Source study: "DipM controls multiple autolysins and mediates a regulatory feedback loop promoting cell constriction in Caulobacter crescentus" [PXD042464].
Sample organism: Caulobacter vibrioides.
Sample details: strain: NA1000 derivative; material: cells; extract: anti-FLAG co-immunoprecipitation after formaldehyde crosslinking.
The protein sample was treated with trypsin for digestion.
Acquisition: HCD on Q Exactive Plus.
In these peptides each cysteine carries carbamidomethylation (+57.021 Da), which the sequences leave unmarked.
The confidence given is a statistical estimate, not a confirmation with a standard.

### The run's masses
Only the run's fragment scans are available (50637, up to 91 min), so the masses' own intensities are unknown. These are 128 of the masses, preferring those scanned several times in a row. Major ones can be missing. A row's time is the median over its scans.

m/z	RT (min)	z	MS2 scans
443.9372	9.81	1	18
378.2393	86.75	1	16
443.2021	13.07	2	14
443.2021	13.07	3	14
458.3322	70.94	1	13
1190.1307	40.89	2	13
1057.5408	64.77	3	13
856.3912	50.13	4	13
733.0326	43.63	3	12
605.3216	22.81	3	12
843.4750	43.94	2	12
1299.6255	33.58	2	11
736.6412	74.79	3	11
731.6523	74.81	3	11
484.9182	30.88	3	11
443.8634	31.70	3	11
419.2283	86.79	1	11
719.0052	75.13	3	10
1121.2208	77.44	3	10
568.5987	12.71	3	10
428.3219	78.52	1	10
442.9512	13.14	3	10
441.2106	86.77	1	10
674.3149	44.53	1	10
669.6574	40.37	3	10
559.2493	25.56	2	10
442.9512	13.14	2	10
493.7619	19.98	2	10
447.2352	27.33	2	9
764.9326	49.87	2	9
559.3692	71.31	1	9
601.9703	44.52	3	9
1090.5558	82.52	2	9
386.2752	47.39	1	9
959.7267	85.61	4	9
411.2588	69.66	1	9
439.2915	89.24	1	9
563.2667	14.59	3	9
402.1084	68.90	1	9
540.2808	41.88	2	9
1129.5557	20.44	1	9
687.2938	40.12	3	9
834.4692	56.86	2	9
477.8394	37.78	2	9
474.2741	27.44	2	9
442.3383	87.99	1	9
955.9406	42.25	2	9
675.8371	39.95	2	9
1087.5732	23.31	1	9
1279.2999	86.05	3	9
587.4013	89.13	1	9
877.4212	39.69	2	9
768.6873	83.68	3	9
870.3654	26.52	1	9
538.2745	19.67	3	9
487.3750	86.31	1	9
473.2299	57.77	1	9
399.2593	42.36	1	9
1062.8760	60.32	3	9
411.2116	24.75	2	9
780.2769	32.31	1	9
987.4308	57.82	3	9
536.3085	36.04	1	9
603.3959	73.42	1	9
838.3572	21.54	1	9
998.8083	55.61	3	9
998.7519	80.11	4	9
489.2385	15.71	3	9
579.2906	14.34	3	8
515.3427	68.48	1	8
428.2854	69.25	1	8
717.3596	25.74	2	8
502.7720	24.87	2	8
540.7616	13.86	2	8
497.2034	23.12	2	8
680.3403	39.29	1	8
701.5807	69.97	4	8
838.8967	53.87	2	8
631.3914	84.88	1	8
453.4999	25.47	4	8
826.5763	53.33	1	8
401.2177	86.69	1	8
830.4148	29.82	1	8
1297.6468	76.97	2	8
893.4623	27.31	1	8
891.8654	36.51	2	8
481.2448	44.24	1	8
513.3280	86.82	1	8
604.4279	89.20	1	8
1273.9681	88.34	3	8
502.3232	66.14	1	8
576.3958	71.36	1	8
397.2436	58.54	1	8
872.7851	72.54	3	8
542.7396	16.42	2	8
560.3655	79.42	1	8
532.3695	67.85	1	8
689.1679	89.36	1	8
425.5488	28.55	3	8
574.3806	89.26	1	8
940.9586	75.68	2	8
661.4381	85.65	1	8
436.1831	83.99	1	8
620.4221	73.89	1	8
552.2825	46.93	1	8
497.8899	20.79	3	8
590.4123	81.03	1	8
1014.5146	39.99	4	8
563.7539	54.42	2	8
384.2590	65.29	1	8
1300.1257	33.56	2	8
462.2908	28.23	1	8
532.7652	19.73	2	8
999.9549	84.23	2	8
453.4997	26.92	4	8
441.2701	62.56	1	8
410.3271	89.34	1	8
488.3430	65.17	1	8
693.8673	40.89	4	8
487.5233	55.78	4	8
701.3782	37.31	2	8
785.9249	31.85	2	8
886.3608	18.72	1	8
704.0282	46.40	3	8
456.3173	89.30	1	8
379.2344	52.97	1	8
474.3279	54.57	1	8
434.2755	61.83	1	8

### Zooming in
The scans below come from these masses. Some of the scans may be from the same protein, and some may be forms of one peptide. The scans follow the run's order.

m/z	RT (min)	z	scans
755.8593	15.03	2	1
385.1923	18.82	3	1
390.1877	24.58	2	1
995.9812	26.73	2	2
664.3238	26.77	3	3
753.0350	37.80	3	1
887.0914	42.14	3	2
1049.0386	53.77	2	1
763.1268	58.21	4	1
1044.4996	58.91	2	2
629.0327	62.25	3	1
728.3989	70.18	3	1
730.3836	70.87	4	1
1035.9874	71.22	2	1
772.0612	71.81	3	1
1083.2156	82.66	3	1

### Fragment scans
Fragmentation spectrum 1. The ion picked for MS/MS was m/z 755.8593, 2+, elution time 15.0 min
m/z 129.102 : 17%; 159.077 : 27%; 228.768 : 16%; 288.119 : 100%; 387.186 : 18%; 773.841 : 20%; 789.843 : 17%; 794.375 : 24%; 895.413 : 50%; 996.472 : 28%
Top hit: TGEVQTTGGNANSFK
Est. probability: 0.90
Peak assignments: 129.10 -> y1-H2O | 159.08 -> b2 | 288.12 -> b3 | 387.19 -> b4 | 794.38 -> y8 | 895.41 -> y9 | 996.47 -> y10

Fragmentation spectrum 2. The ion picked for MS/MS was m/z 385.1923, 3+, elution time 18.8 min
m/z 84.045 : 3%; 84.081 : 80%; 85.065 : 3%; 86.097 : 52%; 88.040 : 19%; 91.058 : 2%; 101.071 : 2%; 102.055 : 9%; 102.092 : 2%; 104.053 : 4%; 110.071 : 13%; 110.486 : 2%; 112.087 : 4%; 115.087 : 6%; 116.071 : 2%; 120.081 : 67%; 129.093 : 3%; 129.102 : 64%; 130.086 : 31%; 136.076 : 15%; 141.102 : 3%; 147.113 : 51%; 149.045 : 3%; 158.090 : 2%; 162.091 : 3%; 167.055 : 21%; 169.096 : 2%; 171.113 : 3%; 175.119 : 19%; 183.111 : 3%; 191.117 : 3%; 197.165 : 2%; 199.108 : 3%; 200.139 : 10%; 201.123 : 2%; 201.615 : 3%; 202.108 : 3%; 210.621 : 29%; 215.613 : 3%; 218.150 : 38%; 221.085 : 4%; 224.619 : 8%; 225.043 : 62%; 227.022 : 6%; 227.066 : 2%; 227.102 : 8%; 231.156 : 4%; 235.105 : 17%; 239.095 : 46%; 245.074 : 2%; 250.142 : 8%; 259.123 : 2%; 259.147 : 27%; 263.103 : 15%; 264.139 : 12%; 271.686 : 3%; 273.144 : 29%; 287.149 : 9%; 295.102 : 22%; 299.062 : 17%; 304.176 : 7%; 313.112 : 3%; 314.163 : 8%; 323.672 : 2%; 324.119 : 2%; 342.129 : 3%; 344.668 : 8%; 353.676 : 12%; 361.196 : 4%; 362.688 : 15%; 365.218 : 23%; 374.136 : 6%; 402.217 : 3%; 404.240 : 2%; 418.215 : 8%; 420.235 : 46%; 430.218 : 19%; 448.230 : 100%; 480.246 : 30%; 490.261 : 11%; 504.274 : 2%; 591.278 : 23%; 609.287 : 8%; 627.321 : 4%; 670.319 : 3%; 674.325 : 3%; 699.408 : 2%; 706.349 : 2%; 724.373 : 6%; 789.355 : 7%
Top hit: FRGSPEDFAK
Est. probability: 0.99
Peak assignments: 84.05 -> imm. E-H2O | 84.08 -> imm. K-NH3 | 88.04 -> imm. D | 102.06 -> imm. E | 112.09 -> imm. R-NH3 | 120.08 -> imm. F | 129.10 -> y1-H2O | 130.09 -> y1-NH3 | 147.11 -> y1 | 183.11 -> y3(2+) | 200.14 -> y2-H2O | 201.12 -> y2-NH3 | 215.61 -> b4-H2O(2+) | 218.15 -> y2 | 224.62 -> b4(2+) | 264.14 -> b5-H2O(2+) | 273.14 -> b5(2+) | 287.15 -> b2-NH3 | 304.18 -> b2 | 324.12 -> int. PED-H2O | 342.13 -> int. PED | 344.67 -> y6-H2O(2+) | 353.68 -> y6(2+) | 361.20 -> b3 | 365.22 -> y3 | 420.24 -> a4 | 430.22 -> b4-H2O | 448.23 -> b4 | 480.25 -> y4 | 591.28 -> y5-H2O | 609.29 -> y5 | 674.33 -> b6 | 789.36 -> b7

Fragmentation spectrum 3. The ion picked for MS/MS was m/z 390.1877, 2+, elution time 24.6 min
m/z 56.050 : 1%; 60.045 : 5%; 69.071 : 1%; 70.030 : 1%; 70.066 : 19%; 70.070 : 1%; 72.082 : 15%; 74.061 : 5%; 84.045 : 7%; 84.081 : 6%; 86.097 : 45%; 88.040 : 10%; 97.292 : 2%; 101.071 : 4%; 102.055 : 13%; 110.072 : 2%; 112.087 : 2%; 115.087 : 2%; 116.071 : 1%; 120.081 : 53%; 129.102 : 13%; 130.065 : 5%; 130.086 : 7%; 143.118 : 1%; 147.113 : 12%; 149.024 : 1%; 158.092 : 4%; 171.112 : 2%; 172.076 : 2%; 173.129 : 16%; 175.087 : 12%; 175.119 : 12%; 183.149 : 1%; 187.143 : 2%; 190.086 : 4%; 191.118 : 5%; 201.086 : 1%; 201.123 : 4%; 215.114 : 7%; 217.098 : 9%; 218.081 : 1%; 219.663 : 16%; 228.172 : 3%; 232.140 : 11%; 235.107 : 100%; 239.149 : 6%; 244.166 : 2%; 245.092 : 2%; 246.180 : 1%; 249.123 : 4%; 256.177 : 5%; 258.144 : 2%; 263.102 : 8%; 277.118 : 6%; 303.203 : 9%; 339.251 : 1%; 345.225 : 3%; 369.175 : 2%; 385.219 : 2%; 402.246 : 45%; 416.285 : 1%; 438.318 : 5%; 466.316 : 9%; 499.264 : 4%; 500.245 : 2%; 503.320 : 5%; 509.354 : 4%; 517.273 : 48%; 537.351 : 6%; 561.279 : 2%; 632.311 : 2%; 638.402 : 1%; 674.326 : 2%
Top hit: DFDGLGR
Est. probability: 0.99
Peak assignments: 86.10 -> imm. L/I | 88.04 -> a1 | 112.09 -> imm. R-NH3 | 120.08 -> imm. F | 143.12 -> int. GL-CO | 158.09 -> y1-NH3 | 171.11 -> int. GL | 175.12 -> y1 | 215.11 -> y2-NH3 | 232.14 -> y2 | 235.11 -> a2 | 245.09 -> b2-H2O | 263.10 -> b2 | 345.23 -> y3 | 385.22 -> y4-NH3 | 402.25 -> y4 | 499.26 -> y5-H2O | 500.25 -> y5-NH3 | 517.27 -> y5
Likely interfering peptide: VRPLAESIGVK, 3+, precursor 390.24. Ions: 147.11 -> y1 | 246.18 -> y2 | 256.18 -> b2 | 303.20 -> y3 | 416.29 -> y4 | 466.32 -> b4 | 503.32 -> y5 | 537.35 -> b5

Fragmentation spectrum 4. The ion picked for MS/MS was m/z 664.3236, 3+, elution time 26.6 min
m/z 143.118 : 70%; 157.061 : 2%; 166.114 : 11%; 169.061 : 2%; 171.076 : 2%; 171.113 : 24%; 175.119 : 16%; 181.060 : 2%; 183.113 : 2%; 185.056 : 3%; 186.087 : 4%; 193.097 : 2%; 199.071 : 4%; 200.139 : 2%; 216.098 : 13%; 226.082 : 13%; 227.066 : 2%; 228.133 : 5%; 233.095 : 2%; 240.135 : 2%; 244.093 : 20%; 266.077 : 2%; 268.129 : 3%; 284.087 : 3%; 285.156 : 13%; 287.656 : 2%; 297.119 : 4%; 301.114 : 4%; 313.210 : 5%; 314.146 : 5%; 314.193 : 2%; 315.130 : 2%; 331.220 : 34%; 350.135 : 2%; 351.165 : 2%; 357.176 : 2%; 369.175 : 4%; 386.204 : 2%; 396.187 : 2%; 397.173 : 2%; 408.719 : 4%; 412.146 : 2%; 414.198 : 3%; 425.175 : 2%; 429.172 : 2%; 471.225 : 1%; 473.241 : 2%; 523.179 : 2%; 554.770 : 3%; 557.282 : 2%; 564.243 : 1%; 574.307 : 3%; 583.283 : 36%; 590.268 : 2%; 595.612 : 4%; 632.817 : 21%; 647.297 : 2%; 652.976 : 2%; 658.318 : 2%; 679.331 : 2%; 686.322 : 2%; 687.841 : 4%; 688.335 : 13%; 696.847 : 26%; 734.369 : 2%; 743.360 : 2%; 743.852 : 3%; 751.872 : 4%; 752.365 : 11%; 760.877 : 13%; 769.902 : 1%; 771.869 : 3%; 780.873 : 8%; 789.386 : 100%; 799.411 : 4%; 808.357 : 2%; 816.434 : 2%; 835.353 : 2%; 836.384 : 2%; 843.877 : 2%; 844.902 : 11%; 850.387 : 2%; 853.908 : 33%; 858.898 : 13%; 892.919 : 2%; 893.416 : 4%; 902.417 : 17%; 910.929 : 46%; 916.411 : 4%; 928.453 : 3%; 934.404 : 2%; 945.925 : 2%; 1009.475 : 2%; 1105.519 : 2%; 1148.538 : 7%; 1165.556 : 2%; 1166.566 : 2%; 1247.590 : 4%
Top hit: GLNEGQQVGYELEQDRR
Est. probability: 0.99
Peak assignments: 143.12 -> a2 | 166.11 -> y2(2+) | 171.11 -> b2 | 175.12 -> y1 | 186.09 -> int. GQ | 200.14 -> int. LN-CO | 216.10 -> int. NE-CO | 226.08 -> int. NE-H2O | 228.13 -> int. LN | 244.09 -> int. NE | 268.13 -> b3-NH3 | 285.16 -> b3 | 287.66 -> y4(2+) | 297.12 -> int. EGQ-H2O | 301.11 -> int. NEG | 313.21 -> y2-H2O | 314.15 -> int. GQQ | 314.19 -> y2-NH3 | 315.13 -> int. EGQ | 331.22 -> y2 | 350.14 -> int. GYE | 357.18 -> int. LNE | 386.20 -> a4 | 396.19 -> b4-H2O | 397.17 -> b4-NH3 | 408.72 -> y6(2+) | 414.20 -> b4 | 429.17 -> int. NEGQ | 473.24 -> y7(2+) | 554.77 -> y8(2+) | 557.28 -> y4-NH3 | 574.31 -> y4 | 583.28 -> y9(2+) | 632.82 -> y10(2+) | 658.32 -> prec-H2O(3+) | 686.32 -> y5-NH3 | 687.84 -> y11-H2O(2+) | 688.34 -> y11-NH3(2+) | 696.85 -> y11(2+) | 751.87 -> y12-H2O(2+) | 752.37 -> y12-NH3(2+) | 760.88 -> y12(2+) | 780.87 -> y13-NH3(2+) | 789.39 -> y13(2+) | 799.41 -> y6-NH3 | 816.43 -> y6 | 844.90 -> y14-H2O(2+) | 853.91 -> y14(2+) | 902.42 -> y15-NH3(2+) | 910.93 -> y15(2+) | 928.45 -> y7-NH3 | 1148.54 -> y9-NH3 | 1165.56 -> y9 | 1166.57 -> y9 isotope | 1247.59 -> y10-NH3

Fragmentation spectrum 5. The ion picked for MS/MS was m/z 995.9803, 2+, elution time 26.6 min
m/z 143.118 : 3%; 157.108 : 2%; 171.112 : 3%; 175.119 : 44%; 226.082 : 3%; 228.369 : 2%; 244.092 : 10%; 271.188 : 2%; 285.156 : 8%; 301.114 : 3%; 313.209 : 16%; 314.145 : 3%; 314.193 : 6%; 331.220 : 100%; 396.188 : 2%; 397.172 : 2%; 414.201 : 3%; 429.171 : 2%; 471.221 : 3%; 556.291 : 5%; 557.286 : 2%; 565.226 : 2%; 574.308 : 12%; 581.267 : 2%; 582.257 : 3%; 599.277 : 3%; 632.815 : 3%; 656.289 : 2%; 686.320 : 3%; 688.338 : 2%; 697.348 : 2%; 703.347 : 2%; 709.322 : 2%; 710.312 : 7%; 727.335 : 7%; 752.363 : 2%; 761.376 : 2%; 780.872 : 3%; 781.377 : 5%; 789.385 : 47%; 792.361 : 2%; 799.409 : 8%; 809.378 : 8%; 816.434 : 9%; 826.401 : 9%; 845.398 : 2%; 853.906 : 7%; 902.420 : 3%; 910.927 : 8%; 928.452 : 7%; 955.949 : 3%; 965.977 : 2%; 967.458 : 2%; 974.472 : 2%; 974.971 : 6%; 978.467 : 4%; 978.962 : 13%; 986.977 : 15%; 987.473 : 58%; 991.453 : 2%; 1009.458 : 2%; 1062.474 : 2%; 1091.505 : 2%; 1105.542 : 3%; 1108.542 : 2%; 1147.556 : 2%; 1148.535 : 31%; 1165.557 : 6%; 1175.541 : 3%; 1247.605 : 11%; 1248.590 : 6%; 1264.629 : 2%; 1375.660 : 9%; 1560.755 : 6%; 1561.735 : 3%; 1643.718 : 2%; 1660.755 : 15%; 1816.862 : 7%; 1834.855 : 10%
The same neutral mass as scan 4, at another charge and at about the same time. The peaks in common include scan 4's y2, y4, y6, y9, y10(2+), y13(2+), y14(2+) and y15(2+).
Top hit: GLNEGQQVGYELEQDRR
Est. probability: 0.99
Peak assignments: 143.12 -> a2 | 157.11 -> y1-H2O | 171.11 -> b2 | 175.12 -> y1 | 226.08 -> int. NE-H2O | 244.09 -> int. NE | 285.16 -> b3 | 301.11 -> int. NEG | 313.21 -> y2-H2O | 314.15 -> int. GQQ | 314.19 -> y2-NH3 | 331.22 -> y2 | 396.19 -> b4-H2O | 397.17 -> b4-NH3 | 414.20 -> b4 | 429.17 -> int. NEGQ | 471.22 -> b5 | 556.29 -> y4-H2O | 557.29 -> y4-NH3 | 574.31 -> y4 | 581.27 -> b6-H2O | 582.26 -> b6-NH3 | 599.28 -> b6 | 632.82 -> y10(2+) | 686.32 -> y5-NH3 | 688.34 -> y11-NH3(2+) | 703.35 -> y5 | 709.32 -> b7-H2O | 710.31 -> b7-NH3 | 727.34 -> b7 | 752.36 -> y12-NH3(2+) | 780.87 -> y13-NH3(2+) | 789.39 -> y13(2+) | 799.41 -> y6-NH3 | 809.38 -> b8-NH3 | 816.43 -> y6 | 826.40 -> b8 | 845.40 -> y14-NH3(2+) | 853.91 -> y14(2+) | 902.42 -> y15-NH3(2+) | 910.93 -> y15(2+) | 928.45 -> y7-NH3 | 967.46 -> y16(2+) | 986.98 -> prec-H2O(2+) | 987.47 -> prec-NH3(2+) | 1091.51 -> y8-NH3 | 1108.54 -> y8 | 1147.56 -> y9-H2O | 1148.54 -> y9-NH3 | 1165.56 -> y9 | 1175.54 -> b11 | 1247.61 -> y10-NH3 | 1264.63 -> y10 | 1375.66 -> y11-NH3 | 1560.76 -> y13-NH3 | 1643.72 -> b15-NH3 | 1660.76 -> b15 | 1816.86 -> b16

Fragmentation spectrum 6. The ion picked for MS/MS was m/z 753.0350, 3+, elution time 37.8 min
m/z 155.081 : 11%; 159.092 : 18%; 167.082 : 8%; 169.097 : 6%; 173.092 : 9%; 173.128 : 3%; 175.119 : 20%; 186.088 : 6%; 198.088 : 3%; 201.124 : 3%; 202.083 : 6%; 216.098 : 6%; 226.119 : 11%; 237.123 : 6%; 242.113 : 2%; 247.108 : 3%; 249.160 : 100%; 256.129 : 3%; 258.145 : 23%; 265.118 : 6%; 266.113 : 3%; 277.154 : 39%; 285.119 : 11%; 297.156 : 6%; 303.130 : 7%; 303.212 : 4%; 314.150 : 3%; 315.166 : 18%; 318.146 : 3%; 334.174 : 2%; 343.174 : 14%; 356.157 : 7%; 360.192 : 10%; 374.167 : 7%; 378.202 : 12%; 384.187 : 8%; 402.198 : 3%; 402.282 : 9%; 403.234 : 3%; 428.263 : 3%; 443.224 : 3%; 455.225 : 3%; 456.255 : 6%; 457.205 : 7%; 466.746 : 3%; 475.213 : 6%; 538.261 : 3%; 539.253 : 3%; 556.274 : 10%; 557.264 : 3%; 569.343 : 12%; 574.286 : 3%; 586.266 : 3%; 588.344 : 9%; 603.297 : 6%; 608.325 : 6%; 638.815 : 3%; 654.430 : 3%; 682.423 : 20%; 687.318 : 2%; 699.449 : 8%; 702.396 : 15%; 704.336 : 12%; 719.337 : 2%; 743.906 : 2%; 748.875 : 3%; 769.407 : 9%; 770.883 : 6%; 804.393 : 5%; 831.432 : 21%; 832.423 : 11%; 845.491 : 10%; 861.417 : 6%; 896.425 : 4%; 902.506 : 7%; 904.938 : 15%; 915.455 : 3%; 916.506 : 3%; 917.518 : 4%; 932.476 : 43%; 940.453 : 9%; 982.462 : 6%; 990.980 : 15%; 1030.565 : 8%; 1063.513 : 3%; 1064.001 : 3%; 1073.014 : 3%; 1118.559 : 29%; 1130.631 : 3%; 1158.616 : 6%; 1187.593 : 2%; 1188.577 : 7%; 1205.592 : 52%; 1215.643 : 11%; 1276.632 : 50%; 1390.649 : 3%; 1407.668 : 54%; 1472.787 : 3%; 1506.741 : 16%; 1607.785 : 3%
Top hit: IYTASNTVMASWTENGEVKR
Est. probability: 0.99
Peak assignments: 155.08 -> int. TA-H2O | 159.09 -> imm. W | 173.09 -> int. TA | 173.13 -> int. TV-CO | 175.12 -> y1 | 198.09 -> int. NT-H2O | 201.12 -> int. TV | 202.08 -> int. SN | 216.10 -> int. NT | 237.12 -> int. YT-CO | 247.11 -> int. YT-H2O | 249.16 -> a2 | 265.12 -> int. YT | 277.15 -> b2 | 285.12 -> int. SNT-H2O | 297.16 -> int. NTV-H2O | 303.13 -> int. SNT | 303.21 -> y2 | 315.17 -> int. NTV | 360.19 -> b3-H2O | 374.17 -> int. TASN | 378.20 -> b3 | 402.20 -> int. SNTV | 402.28 -> y3 | 466.75 -> y8(2+) | 588.34 -> y5 | 603.30 -> y10(2+) | 638.82 -> y11(2+) | 702.40 -> y6 | 704.34 -> y12(2+) | 804.39 -> y14(2+) | 831.43 -> y7 | 832.42 -> b8-H2O | 861.42 -> y15(2+) | 896.43 -> y16-NH3(2+) | 904.94 -> y16(2+) | 915.46 -> y8-NH3 | 932.48 -> y8 | 940.45 -> y17(2+) | 982.46 -> y18-NH3(2+) | 990.98 -> y18(2+) | 1063.51 -> y19-H2O(2+) | 1064.00 -> y19-NH3(2+) | 1118.56 -> y9 | 1187.59 -> y10-H2O | 1188.58 -> y10-NH3 | 1205.59 -> y10 | 1276.63 -> y11 | 1390.65 -> y12-NH3 | 1407.67 -> y12 | 1506.74 -> y13 | 1607.79 -> y14

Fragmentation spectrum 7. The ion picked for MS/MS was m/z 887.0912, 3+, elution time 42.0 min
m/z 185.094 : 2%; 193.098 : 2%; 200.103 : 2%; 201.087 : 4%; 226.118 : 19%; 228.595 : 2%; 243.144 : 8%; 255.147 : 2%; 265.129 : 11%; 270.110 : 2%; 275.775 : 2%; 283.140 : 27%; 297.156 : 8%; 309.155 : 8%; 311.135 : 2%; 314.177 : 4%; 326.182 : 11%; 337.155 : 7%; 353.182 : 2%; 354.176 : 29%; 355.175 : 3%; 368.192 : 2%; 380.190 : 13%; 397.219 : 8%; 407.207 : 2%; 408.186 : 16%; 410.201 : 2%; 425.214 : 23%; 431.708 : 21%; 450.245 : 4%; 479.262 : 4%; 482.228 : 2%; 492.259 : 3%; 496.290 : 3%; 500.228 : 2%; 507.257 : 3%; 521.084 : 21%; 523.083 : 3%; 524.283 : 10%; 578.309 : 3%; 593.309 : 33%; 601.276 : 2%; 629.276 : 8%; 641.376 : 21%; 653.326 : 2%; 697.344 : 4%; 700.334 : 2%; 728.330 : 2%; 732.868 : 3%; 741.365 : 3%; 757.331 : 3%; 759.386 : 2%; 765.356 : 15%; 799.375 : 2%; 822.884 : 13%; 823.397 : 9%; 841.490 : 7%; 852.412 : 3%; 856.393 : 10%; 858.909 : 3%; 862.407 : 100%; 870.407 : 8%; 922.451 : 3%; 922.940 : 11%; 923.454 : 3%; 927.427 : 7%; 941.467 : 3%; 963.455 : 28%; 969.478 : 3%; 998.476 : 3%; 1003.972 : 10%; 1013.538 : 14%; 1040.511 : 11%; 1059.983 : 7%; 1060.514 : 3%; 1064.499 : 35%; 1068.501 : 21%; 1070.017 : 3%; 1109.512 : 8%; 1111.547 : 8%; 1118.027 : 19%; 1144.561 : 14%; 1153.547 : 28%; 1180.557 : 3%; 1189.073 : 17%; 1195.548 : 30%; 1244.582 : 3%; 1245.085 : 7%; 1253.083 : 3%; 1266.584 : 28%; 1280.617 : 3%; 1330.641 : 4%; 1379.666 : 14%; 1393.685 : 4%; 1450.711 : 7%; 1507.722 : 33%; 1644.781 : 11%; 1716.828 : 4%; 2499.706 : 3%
Top hit: GPQAAVEYGAAHGALAMTTPGDTSMVR
Est. probability: 0.99
Peak assignments: 200.10 -> int. QA | 226.12 -> int. PQ | 255.15 -> a3 | 265.13 -> b3-H2O | 270.11 -> int. PGD | 283.14 -> b3 | 297.16 -> y5(2+) | 326.18 -> a4 | 337.16 -> b4-NH3 | 354.18 -> b4 | 368.19 -> int. PQAA | 397.22 -> a5 | 407.21 -> b5-H2O | 408.19 -> b5-NH3 | 425.21 -> b5 | 431.71 -> y8(2+) | 482.23 -> y9(2+) | 492.26 -> y4 | 496.29 -> a6 | 507.26 -> b6-NH3 | 524.28 -> b6 | 593.31 -> y5 | 653.33 -> b7 | 697.34 -> b15(2+) | 732.87 -> b16(2+) | 765.36 -> y7 | 822.88 -> y16(2+) | 856.39 -> b9-NH3 | 862.41 -> y8 | 922.45 -> y19(2+) | 927.43 -> b10-NH3 | 963.46 -> y9 | 1003.97 -> y20(2+) | 1059.98 -> y21-NH3(2+) | 1064.50 -> y10 | 1068.50 -> y21(2+) | 1109.51 -> y22-NH3(2+) | 1118.03 -> y22(2+) | 1153.55 -> y23(2+) | 1180.56 -> y24-NH3(2+) | 1189.07 -> y24(2+) | 1195.55 -> y11 | 1244.58 -> y25-NH3(2+) | 1245.09 -> y25-NH3(2+) isotope | 1253.08 -> y25(2+) | 1266.58 -> y12 | 1280.62 -> b14 | 1379.67 -> y13 | 1393.69 -> b15 | 1450.71 -> y14 | 1507.72 -> y15 | 1644.78 -> y16
Likely interfering peptide: AEIEGEMGDSLPGLQAR, 2+, precursor 886.93. Ions: 201.09 -> b2 | 629.28 -> b6 | 641.38 -> y6 | 841.49 -> y8 | 1013.54 -> y10 | 1330.64 -> y13

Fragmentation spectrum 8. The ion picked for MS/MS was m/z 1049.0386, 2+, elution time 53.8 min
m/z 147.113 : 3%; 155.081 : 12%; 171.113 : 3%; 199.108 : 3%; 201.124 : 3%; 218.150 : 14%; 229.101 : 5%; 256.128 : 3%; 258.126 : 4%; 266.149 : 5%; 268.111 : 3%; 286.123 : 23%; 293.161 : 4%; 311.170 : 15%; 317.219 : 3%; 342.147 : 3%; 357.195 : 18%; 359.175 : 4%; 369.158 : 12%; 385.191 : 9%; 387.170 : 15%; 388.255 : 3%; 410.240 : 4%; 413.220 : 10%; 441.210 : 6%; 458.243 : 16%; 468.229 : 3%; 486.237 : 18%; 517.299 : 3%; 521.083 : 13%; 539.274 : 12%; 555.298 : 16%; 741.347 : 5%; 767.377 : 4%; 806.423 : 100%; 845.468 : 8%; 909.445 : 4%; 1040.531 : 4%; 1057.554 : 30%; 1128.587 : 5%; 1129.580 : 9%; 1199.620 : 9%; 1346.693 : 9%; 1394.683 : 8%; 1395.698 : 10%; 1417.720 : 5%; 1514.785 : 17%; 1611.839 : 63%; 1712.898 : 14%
Top hit: GPMVTPPAFAAPDAASVEAVAK
Est. probability: 0.99
Peak assignments: 147.11 -> y1 | 155.08 -> b2 | 171.11 -> int. AV | 199.11 -> int. TP | 201.12 -> y2-NH3 | 218.15 -> y2 | 229.10 -> int. PM | 258.13 -> a3 | 266.15 -> int. PPA | 268.11 -> b3-H2O | 286.12 -> b3 | 317.22 -> y3 | 357.20 -> a4 | 385.19 -> b4 | 388.26 -> y4 | 413.22 -> int. PPAF | 458.24 -> a5 | 468.23 -> b5-H2O | 486.24 -> b5 | 517.30 -> y5 | 806.42 -> y17(2+) | 845.47 -> y9 | 1040.53 -> b11 | 1057.55 -> y11 | 1128.59 -> y12 | 1199.62 -> y13 | 1346.69 -> y14 | 1394.68 -> b15 | 1514.79 -> y16 | 1611.84 -> y17 | 1712.90 -> y18

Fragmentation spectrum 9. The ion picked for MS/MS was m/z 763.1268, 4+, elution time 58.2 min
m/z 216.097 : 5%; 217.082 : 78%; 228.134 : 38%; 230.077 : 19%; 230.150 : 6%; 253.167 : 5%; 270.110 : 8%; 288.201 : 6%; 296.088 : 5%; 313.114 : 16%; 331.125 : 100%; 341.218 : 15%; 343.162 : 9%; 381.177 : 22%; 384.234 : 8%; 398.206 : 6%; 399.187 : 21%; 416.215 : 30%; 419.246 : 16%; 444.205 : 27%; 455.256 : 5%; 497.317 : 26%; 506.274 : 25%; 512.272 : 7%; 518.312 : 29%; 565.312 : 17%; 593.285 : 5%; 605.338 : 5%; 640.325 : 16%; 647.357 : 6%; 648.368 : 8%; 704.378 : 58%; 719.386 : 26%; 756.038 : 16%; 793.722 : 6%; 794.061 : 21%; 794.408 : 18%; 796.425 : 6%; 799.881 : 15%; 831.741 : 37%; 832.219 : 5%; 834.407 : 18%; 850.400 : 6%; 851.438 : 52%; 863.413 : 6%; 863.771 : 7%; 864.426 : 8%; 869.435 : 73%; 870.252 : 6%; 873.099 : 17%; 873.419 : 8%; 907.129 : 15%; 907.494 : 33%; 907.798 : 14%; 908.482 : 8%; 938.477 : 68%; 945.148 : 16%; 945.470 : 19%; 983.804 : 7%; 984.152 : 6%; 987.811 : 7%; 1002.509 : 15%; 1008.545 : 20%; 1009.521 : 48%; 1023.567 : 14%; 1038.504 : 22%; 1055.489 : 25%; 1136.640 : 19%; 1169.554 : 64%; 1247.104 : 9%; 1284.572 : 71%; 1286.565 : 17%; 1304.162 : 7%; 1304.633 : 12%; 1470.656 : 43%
Top hit: TDNILNIRPPSETKWDCASFGEVMLR
Est. probability: 0.99
Peak assignments: 217.08 -> b2 | 228.13 -> int. NI | 230.08 -> int. DN | 230.15 -> int. TK | 288.20 -> y2 | 313.11 -> b3-H2O | 331.13 -> b3 | 341.22 -> int. NIL | 343.16 -> int. DNI | 384.23 -> int. NIR | 416.22 -> a4 | 419.25 -> y3 | 444.21 -> b4 | 497.32 -> int. LNIR | 518.31 -> y4 | 647.36 -> y5 | 704.38 -> y6 | 756.04 -> y19(3+) | 793.72 -> y20(3+) | 799.88 -> y13(2+) | 831.74 -> y21(3+) | 834.41 -> y7-NH3 | 850.40 -> y14(2+) | 851.44 -> y7 | 869.44 -> y22(3+) | 907.13 -> y23(3+) | 938.48 -> y8 | 945.15 -> y24(3+) | 1009.52 -> y9 | 1055.49 -> y18(2+) | 1169.55 -> y10 | 1247.10 -> y21(2+) | 1284.57 -> y11 | 1470.66 -> y12

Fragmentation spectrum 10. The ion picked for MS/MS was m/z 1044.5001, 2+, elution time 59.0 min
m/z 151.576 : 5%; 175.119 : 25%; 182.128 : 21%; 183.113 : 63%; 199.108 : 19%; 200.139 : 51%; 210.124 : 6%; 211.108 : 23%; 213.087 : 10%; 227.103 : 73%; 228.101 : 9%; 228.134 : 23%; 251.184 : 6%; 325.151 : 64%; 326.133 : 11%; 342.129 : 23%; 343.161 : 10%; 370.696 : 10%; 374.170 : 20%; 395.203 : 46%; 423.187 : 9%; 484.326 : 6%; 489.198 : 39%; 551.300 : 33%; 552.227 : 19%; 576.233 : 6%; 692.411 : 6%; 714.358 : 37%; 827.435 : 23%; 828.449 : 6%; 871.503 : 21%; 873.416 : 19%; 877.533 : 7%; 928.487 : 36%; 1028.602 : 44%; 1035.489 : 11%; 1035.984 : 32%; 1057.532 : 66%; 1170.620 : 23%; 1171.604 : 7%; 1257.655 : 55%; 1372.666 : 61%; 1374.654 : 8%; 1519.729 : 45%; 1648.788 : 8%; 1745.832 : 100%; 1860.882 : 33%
Top hit: QVDPEFDSIETLYGVGYR
Est. probability: 0.99
Peak assignments: 175.12 -> y1 | 199.11 -> int. PE-CO | 200.14 -> a2 | 210.12 -> b2-H2O | 211.11 -> b2-NH3 | 213.09 -> int. DP | 227.10 -> int. PE | 228.13 -> b2 | 325.15 -> b3-H2O | 326.13 -> b3-NH3 | 342.13 -> int. DPE | 343.16 -> b3 | 374.17 -> int. PEF | 395.20 -> y3 | 423.19 -> b4-NH3 | 489.20 -> int. DPEF | 551.30 -> y5 | 552.23 -> b5-NH3 | 576.23 -> int. PEFDS | 714.36 -> y6 | 827.44 -> y7 | 873.42 -> y15(2+) | 928.49 -> y8 | 1035.49 -> prec-H2O(2+) | 1035.98 -> prec-NH3(2+) | 1057.53 -> y9 | 1170.62 -> y10 | 1257.66 -> y11 | 1372.67 -> y12 | 1374.65 -> b12 | 1519.73 -> y13 | 1648.79 -> y14 | 1745.83 -> y15 | 1860.88 -> y16

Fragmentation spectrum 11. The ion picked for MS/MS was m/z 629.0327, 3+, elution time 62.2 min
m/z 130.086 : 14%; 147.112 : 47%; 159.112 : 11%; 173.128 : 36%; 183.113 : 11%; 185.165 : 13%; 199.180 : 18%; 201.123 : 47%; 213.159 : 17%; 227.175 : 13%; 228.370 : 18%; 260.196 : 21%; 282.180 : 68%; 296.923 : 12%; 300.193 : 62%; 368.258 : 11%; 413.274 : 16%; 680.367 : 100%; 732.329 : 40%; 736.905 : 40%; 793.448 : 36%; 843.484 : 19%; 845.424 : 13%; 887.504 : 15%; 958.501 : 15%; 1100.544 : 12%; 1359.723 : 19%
Top hit: LSVLIPTFRDDPSALLK
Est. probability: 0.90
Peak assignments: 130.09 -> y1-NH3 | 147.11 -> y1 | 173.13 -> a2 | 183.11 -> b2-H2O | 185.17 -> int. VL-CO | 199.18 -> int. LI-CO | 201.12 -> b2 | 213.16 -> int. VL | 227.18 -> int. LI | 260.20 -> y2 | 282.18 -> b3-H2O | 300.19 -> b3 | 413.27 -> b4 | 680.37 -> y12(2+) | 732.33 -> int. PTFRDD | 736.91 -> y13(2+) | 793.45 -> y14(2+) | 1359.72 -> y12

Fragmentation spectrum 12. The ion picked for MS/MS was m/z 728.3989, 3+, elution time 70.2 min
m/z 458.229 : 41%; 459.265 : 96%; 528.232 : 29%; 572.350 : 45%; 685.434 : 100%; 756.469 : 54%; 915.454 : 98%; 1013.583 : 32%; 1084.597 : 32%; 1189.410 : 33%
Top hit: WRAEGPAFLAAEQALIAAAAR
Est. probability: 0.90
Peak assignments: 458.23 -> b8(2+) | 459.27 -> y5 | 572.35 -> y6 | 685.43 -> y7 | 756.47 -> y8 | 915.45 -> b8 | 1013.58 -> y10 | 1084.60 -> y11

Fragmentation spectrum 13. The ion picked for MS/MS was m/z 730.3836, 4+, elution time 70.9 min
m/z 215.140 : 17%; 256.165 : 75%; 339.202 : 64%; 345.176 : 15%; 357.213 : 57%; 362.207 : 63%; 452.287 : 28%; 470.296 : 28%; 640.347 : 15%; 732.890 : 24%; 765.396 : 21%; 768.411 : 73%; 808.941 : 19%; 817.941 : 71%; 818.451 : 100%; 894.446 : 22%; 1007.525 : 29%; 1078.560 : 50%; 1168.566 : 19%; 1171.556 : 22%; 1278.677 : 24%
Top hit: AAITLIDDDENIVASVSLALESHGHTVK
Est. probability: 0.90
Peak assignments: 215.14 -> int. IT | 256.17 -> b3 | 339.20 -> b4-H2O | 345.18 -> int. ASVS | 357.21 -> b4 | 452.29 -> b5-H2O | 470.30 -> b5 | 732.89 -> y14(2+) | 765.40 -> y7 | 768.41 -> y15(2+) | 808.94 -> y16-H2O(2+) | 817.94 -> y16(2+) | 818.45 -> y16(2+) isotope | 894.45 -> y8 | 1007.53 -> y9 | 1078.56 -> y10 | 1168.57 -> y22(2+) | 1171.56 -> b11 | 1278.68 -> y12

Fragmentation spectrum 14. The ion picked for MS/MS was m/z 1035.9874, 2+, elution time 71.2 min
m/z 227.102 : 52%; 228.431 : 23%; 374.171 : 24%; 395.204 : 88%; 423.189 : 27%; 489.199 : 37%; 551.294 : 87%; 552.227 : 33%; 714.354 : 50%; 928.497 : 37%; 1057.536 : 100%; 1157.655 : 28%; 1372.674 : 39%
Against scan 10, the neutral mass is about 17.03 Da lighter. Shared peaks include that scan's y3, y5, y6, y8, y9 and y12.
Top hit: (-17.03)-QVDPEFDSIETLYGVGYR
Est. probability: 0.90
Peak assignments: 227.10 -> int. PE | 374.17 -> int. PEF | 395.20 -> y3 | 423.19 -> b4 | 489.20 -> int. DPEF | 551.29 -> y5 | 552.23 -> b5 | 714.35 -> y6 | 928.50 -> y8 | 1057.54 -> y9 | 1372.67 -> y12

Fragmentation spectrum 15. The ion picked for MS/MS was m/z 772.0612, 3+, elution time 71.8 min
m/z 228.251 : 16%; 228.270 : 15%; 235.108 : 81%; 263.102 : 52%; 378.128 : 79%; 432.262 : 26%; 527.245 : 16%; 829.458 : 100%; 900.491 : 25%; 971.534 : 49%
Top hit: DFDAPLNSDIAALAAPNSVWVK
Est. probability: 0.90
Peak assignments: 235.11 -> a2 | 263.10 -> b2 | 378.13 -> b3 | 432.26 -> y3 | 527.25 -> int. PLNSD | 829.46 -> y7 | 900.49 -> y8 | 971.53 -> y9

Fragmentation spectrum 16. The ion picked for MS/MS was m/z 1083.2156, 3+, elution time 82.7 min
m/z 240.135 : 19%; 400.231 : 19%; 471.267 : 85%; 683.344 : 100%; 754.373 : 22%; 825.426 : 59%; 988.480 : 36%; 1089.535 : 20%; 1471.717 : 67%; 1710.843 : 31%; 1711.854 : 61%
Top hit: EVDAAAALNALADALGAPAAGPVETYAAPDAPAGR
Est. probability: 0.90
Peak assignments: 240.14 -> int. APA | 400.23 -> y4 | 471.27 -> y5 | 683.34 -> y7 | 754.37 -> y8 | 825.43 -> y9 | 988.48 -> y10 | 1089.54 -> y11 | 1471.72 -> y15 | 1710.84 -> y18 | 1711.85 -> y18 isotope

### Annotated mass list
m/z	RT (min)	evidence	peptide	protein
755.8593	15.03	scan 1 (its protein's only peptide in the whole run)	TGEVQTTGGNANSFK	cpaJ (rests on one peptide)
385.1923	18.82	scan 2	FRGSPEDFAK	DUF4198 domain-containing protein (A0A0H3CE32)
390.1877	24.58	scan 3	DFDGLGR	2-dehydro-3-deoxygluconokinase (A0A0H3C7R2)
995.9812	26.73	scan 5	GLNEGQQVGYELEQDRR	cspC
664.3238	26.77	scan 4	GLNEGQQVGYELEQDRR	cspC
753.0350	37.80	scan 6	IYTASNTVMASWTENGEVKR	DUF4198 domain-containing protein (A0A0H3CE32)
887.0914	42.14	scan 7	GPQAAVEYGAAHGALAMTTPGDTSMVR	2-dehydro-3-deoxygluconokinase (A0A0H3C7R2)
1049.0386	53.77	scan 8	GPMVTPPAFAAPDAASVEAVAK	Acetolactate synthase (A0A0H3C5S6)
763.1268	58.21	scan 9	TDNILNIRPPSETKWDCASFGEVMLR	2-dehydro-3-deoxygluconokinase (A0A0H3C7R2)
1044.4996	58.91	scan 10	QVDPEFDSIETLYGVGYR	chvI
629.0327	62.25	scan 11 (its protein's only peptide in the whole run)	LSVLIPTFRDDPSALLK	hfsG (rests on one peptide)
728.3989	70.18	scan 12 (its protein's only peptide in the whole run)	WRAEGPAFLAAEQALIAAAAR	Membrane-bound glycosyl hydrolase (A0A0H3CA98) (rests on one peptide)
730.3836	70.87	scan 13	AAITLIDDDENIVASVSLALESHGHTVK	chvI
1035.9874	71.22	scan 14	(-17.03)-QVDPEFDSIETLYGVGYR	chvI
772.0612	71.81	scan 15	DFDAPLNSDIAALAAPNSVWVK	Acetolactate synthase (A0A0H3C5S6)
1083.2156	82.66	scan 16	EVDAAAALNALADALGAPAAGPVETYAAPDAPAGR	Acetolactate synthase (A0A0H3C5S6)

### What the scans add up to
- Scans 2 and 6: 2 peptides of DUF4198 domain-containing protein (CCNA_03157, A0A0H3CE32). These scans cover residues 107-136 of its 294 residues.
- Scans 3, 7 and 9: 3 peptides of 2-dehydro-3-deoxygluconokinase (CCNA_01563, A0A0H3C7R2). These scans cover residues 2-27, 97-103 and 325-351 of its 368 residues.
- Scans 8, 15 and 16: 3 peptides of Acetolactate synthase (CCNA_00397, A0A0H3C5S6). These scans cover residues 106-127, 171-192 and 300-334 of its 512 residues.
- Scans 10, 13 and 14: 2 peptides of Two-component response regulator chvI (chvI, A0A0H3C437). These scans cover residues 2-29 and 214-231 of its 235 residues.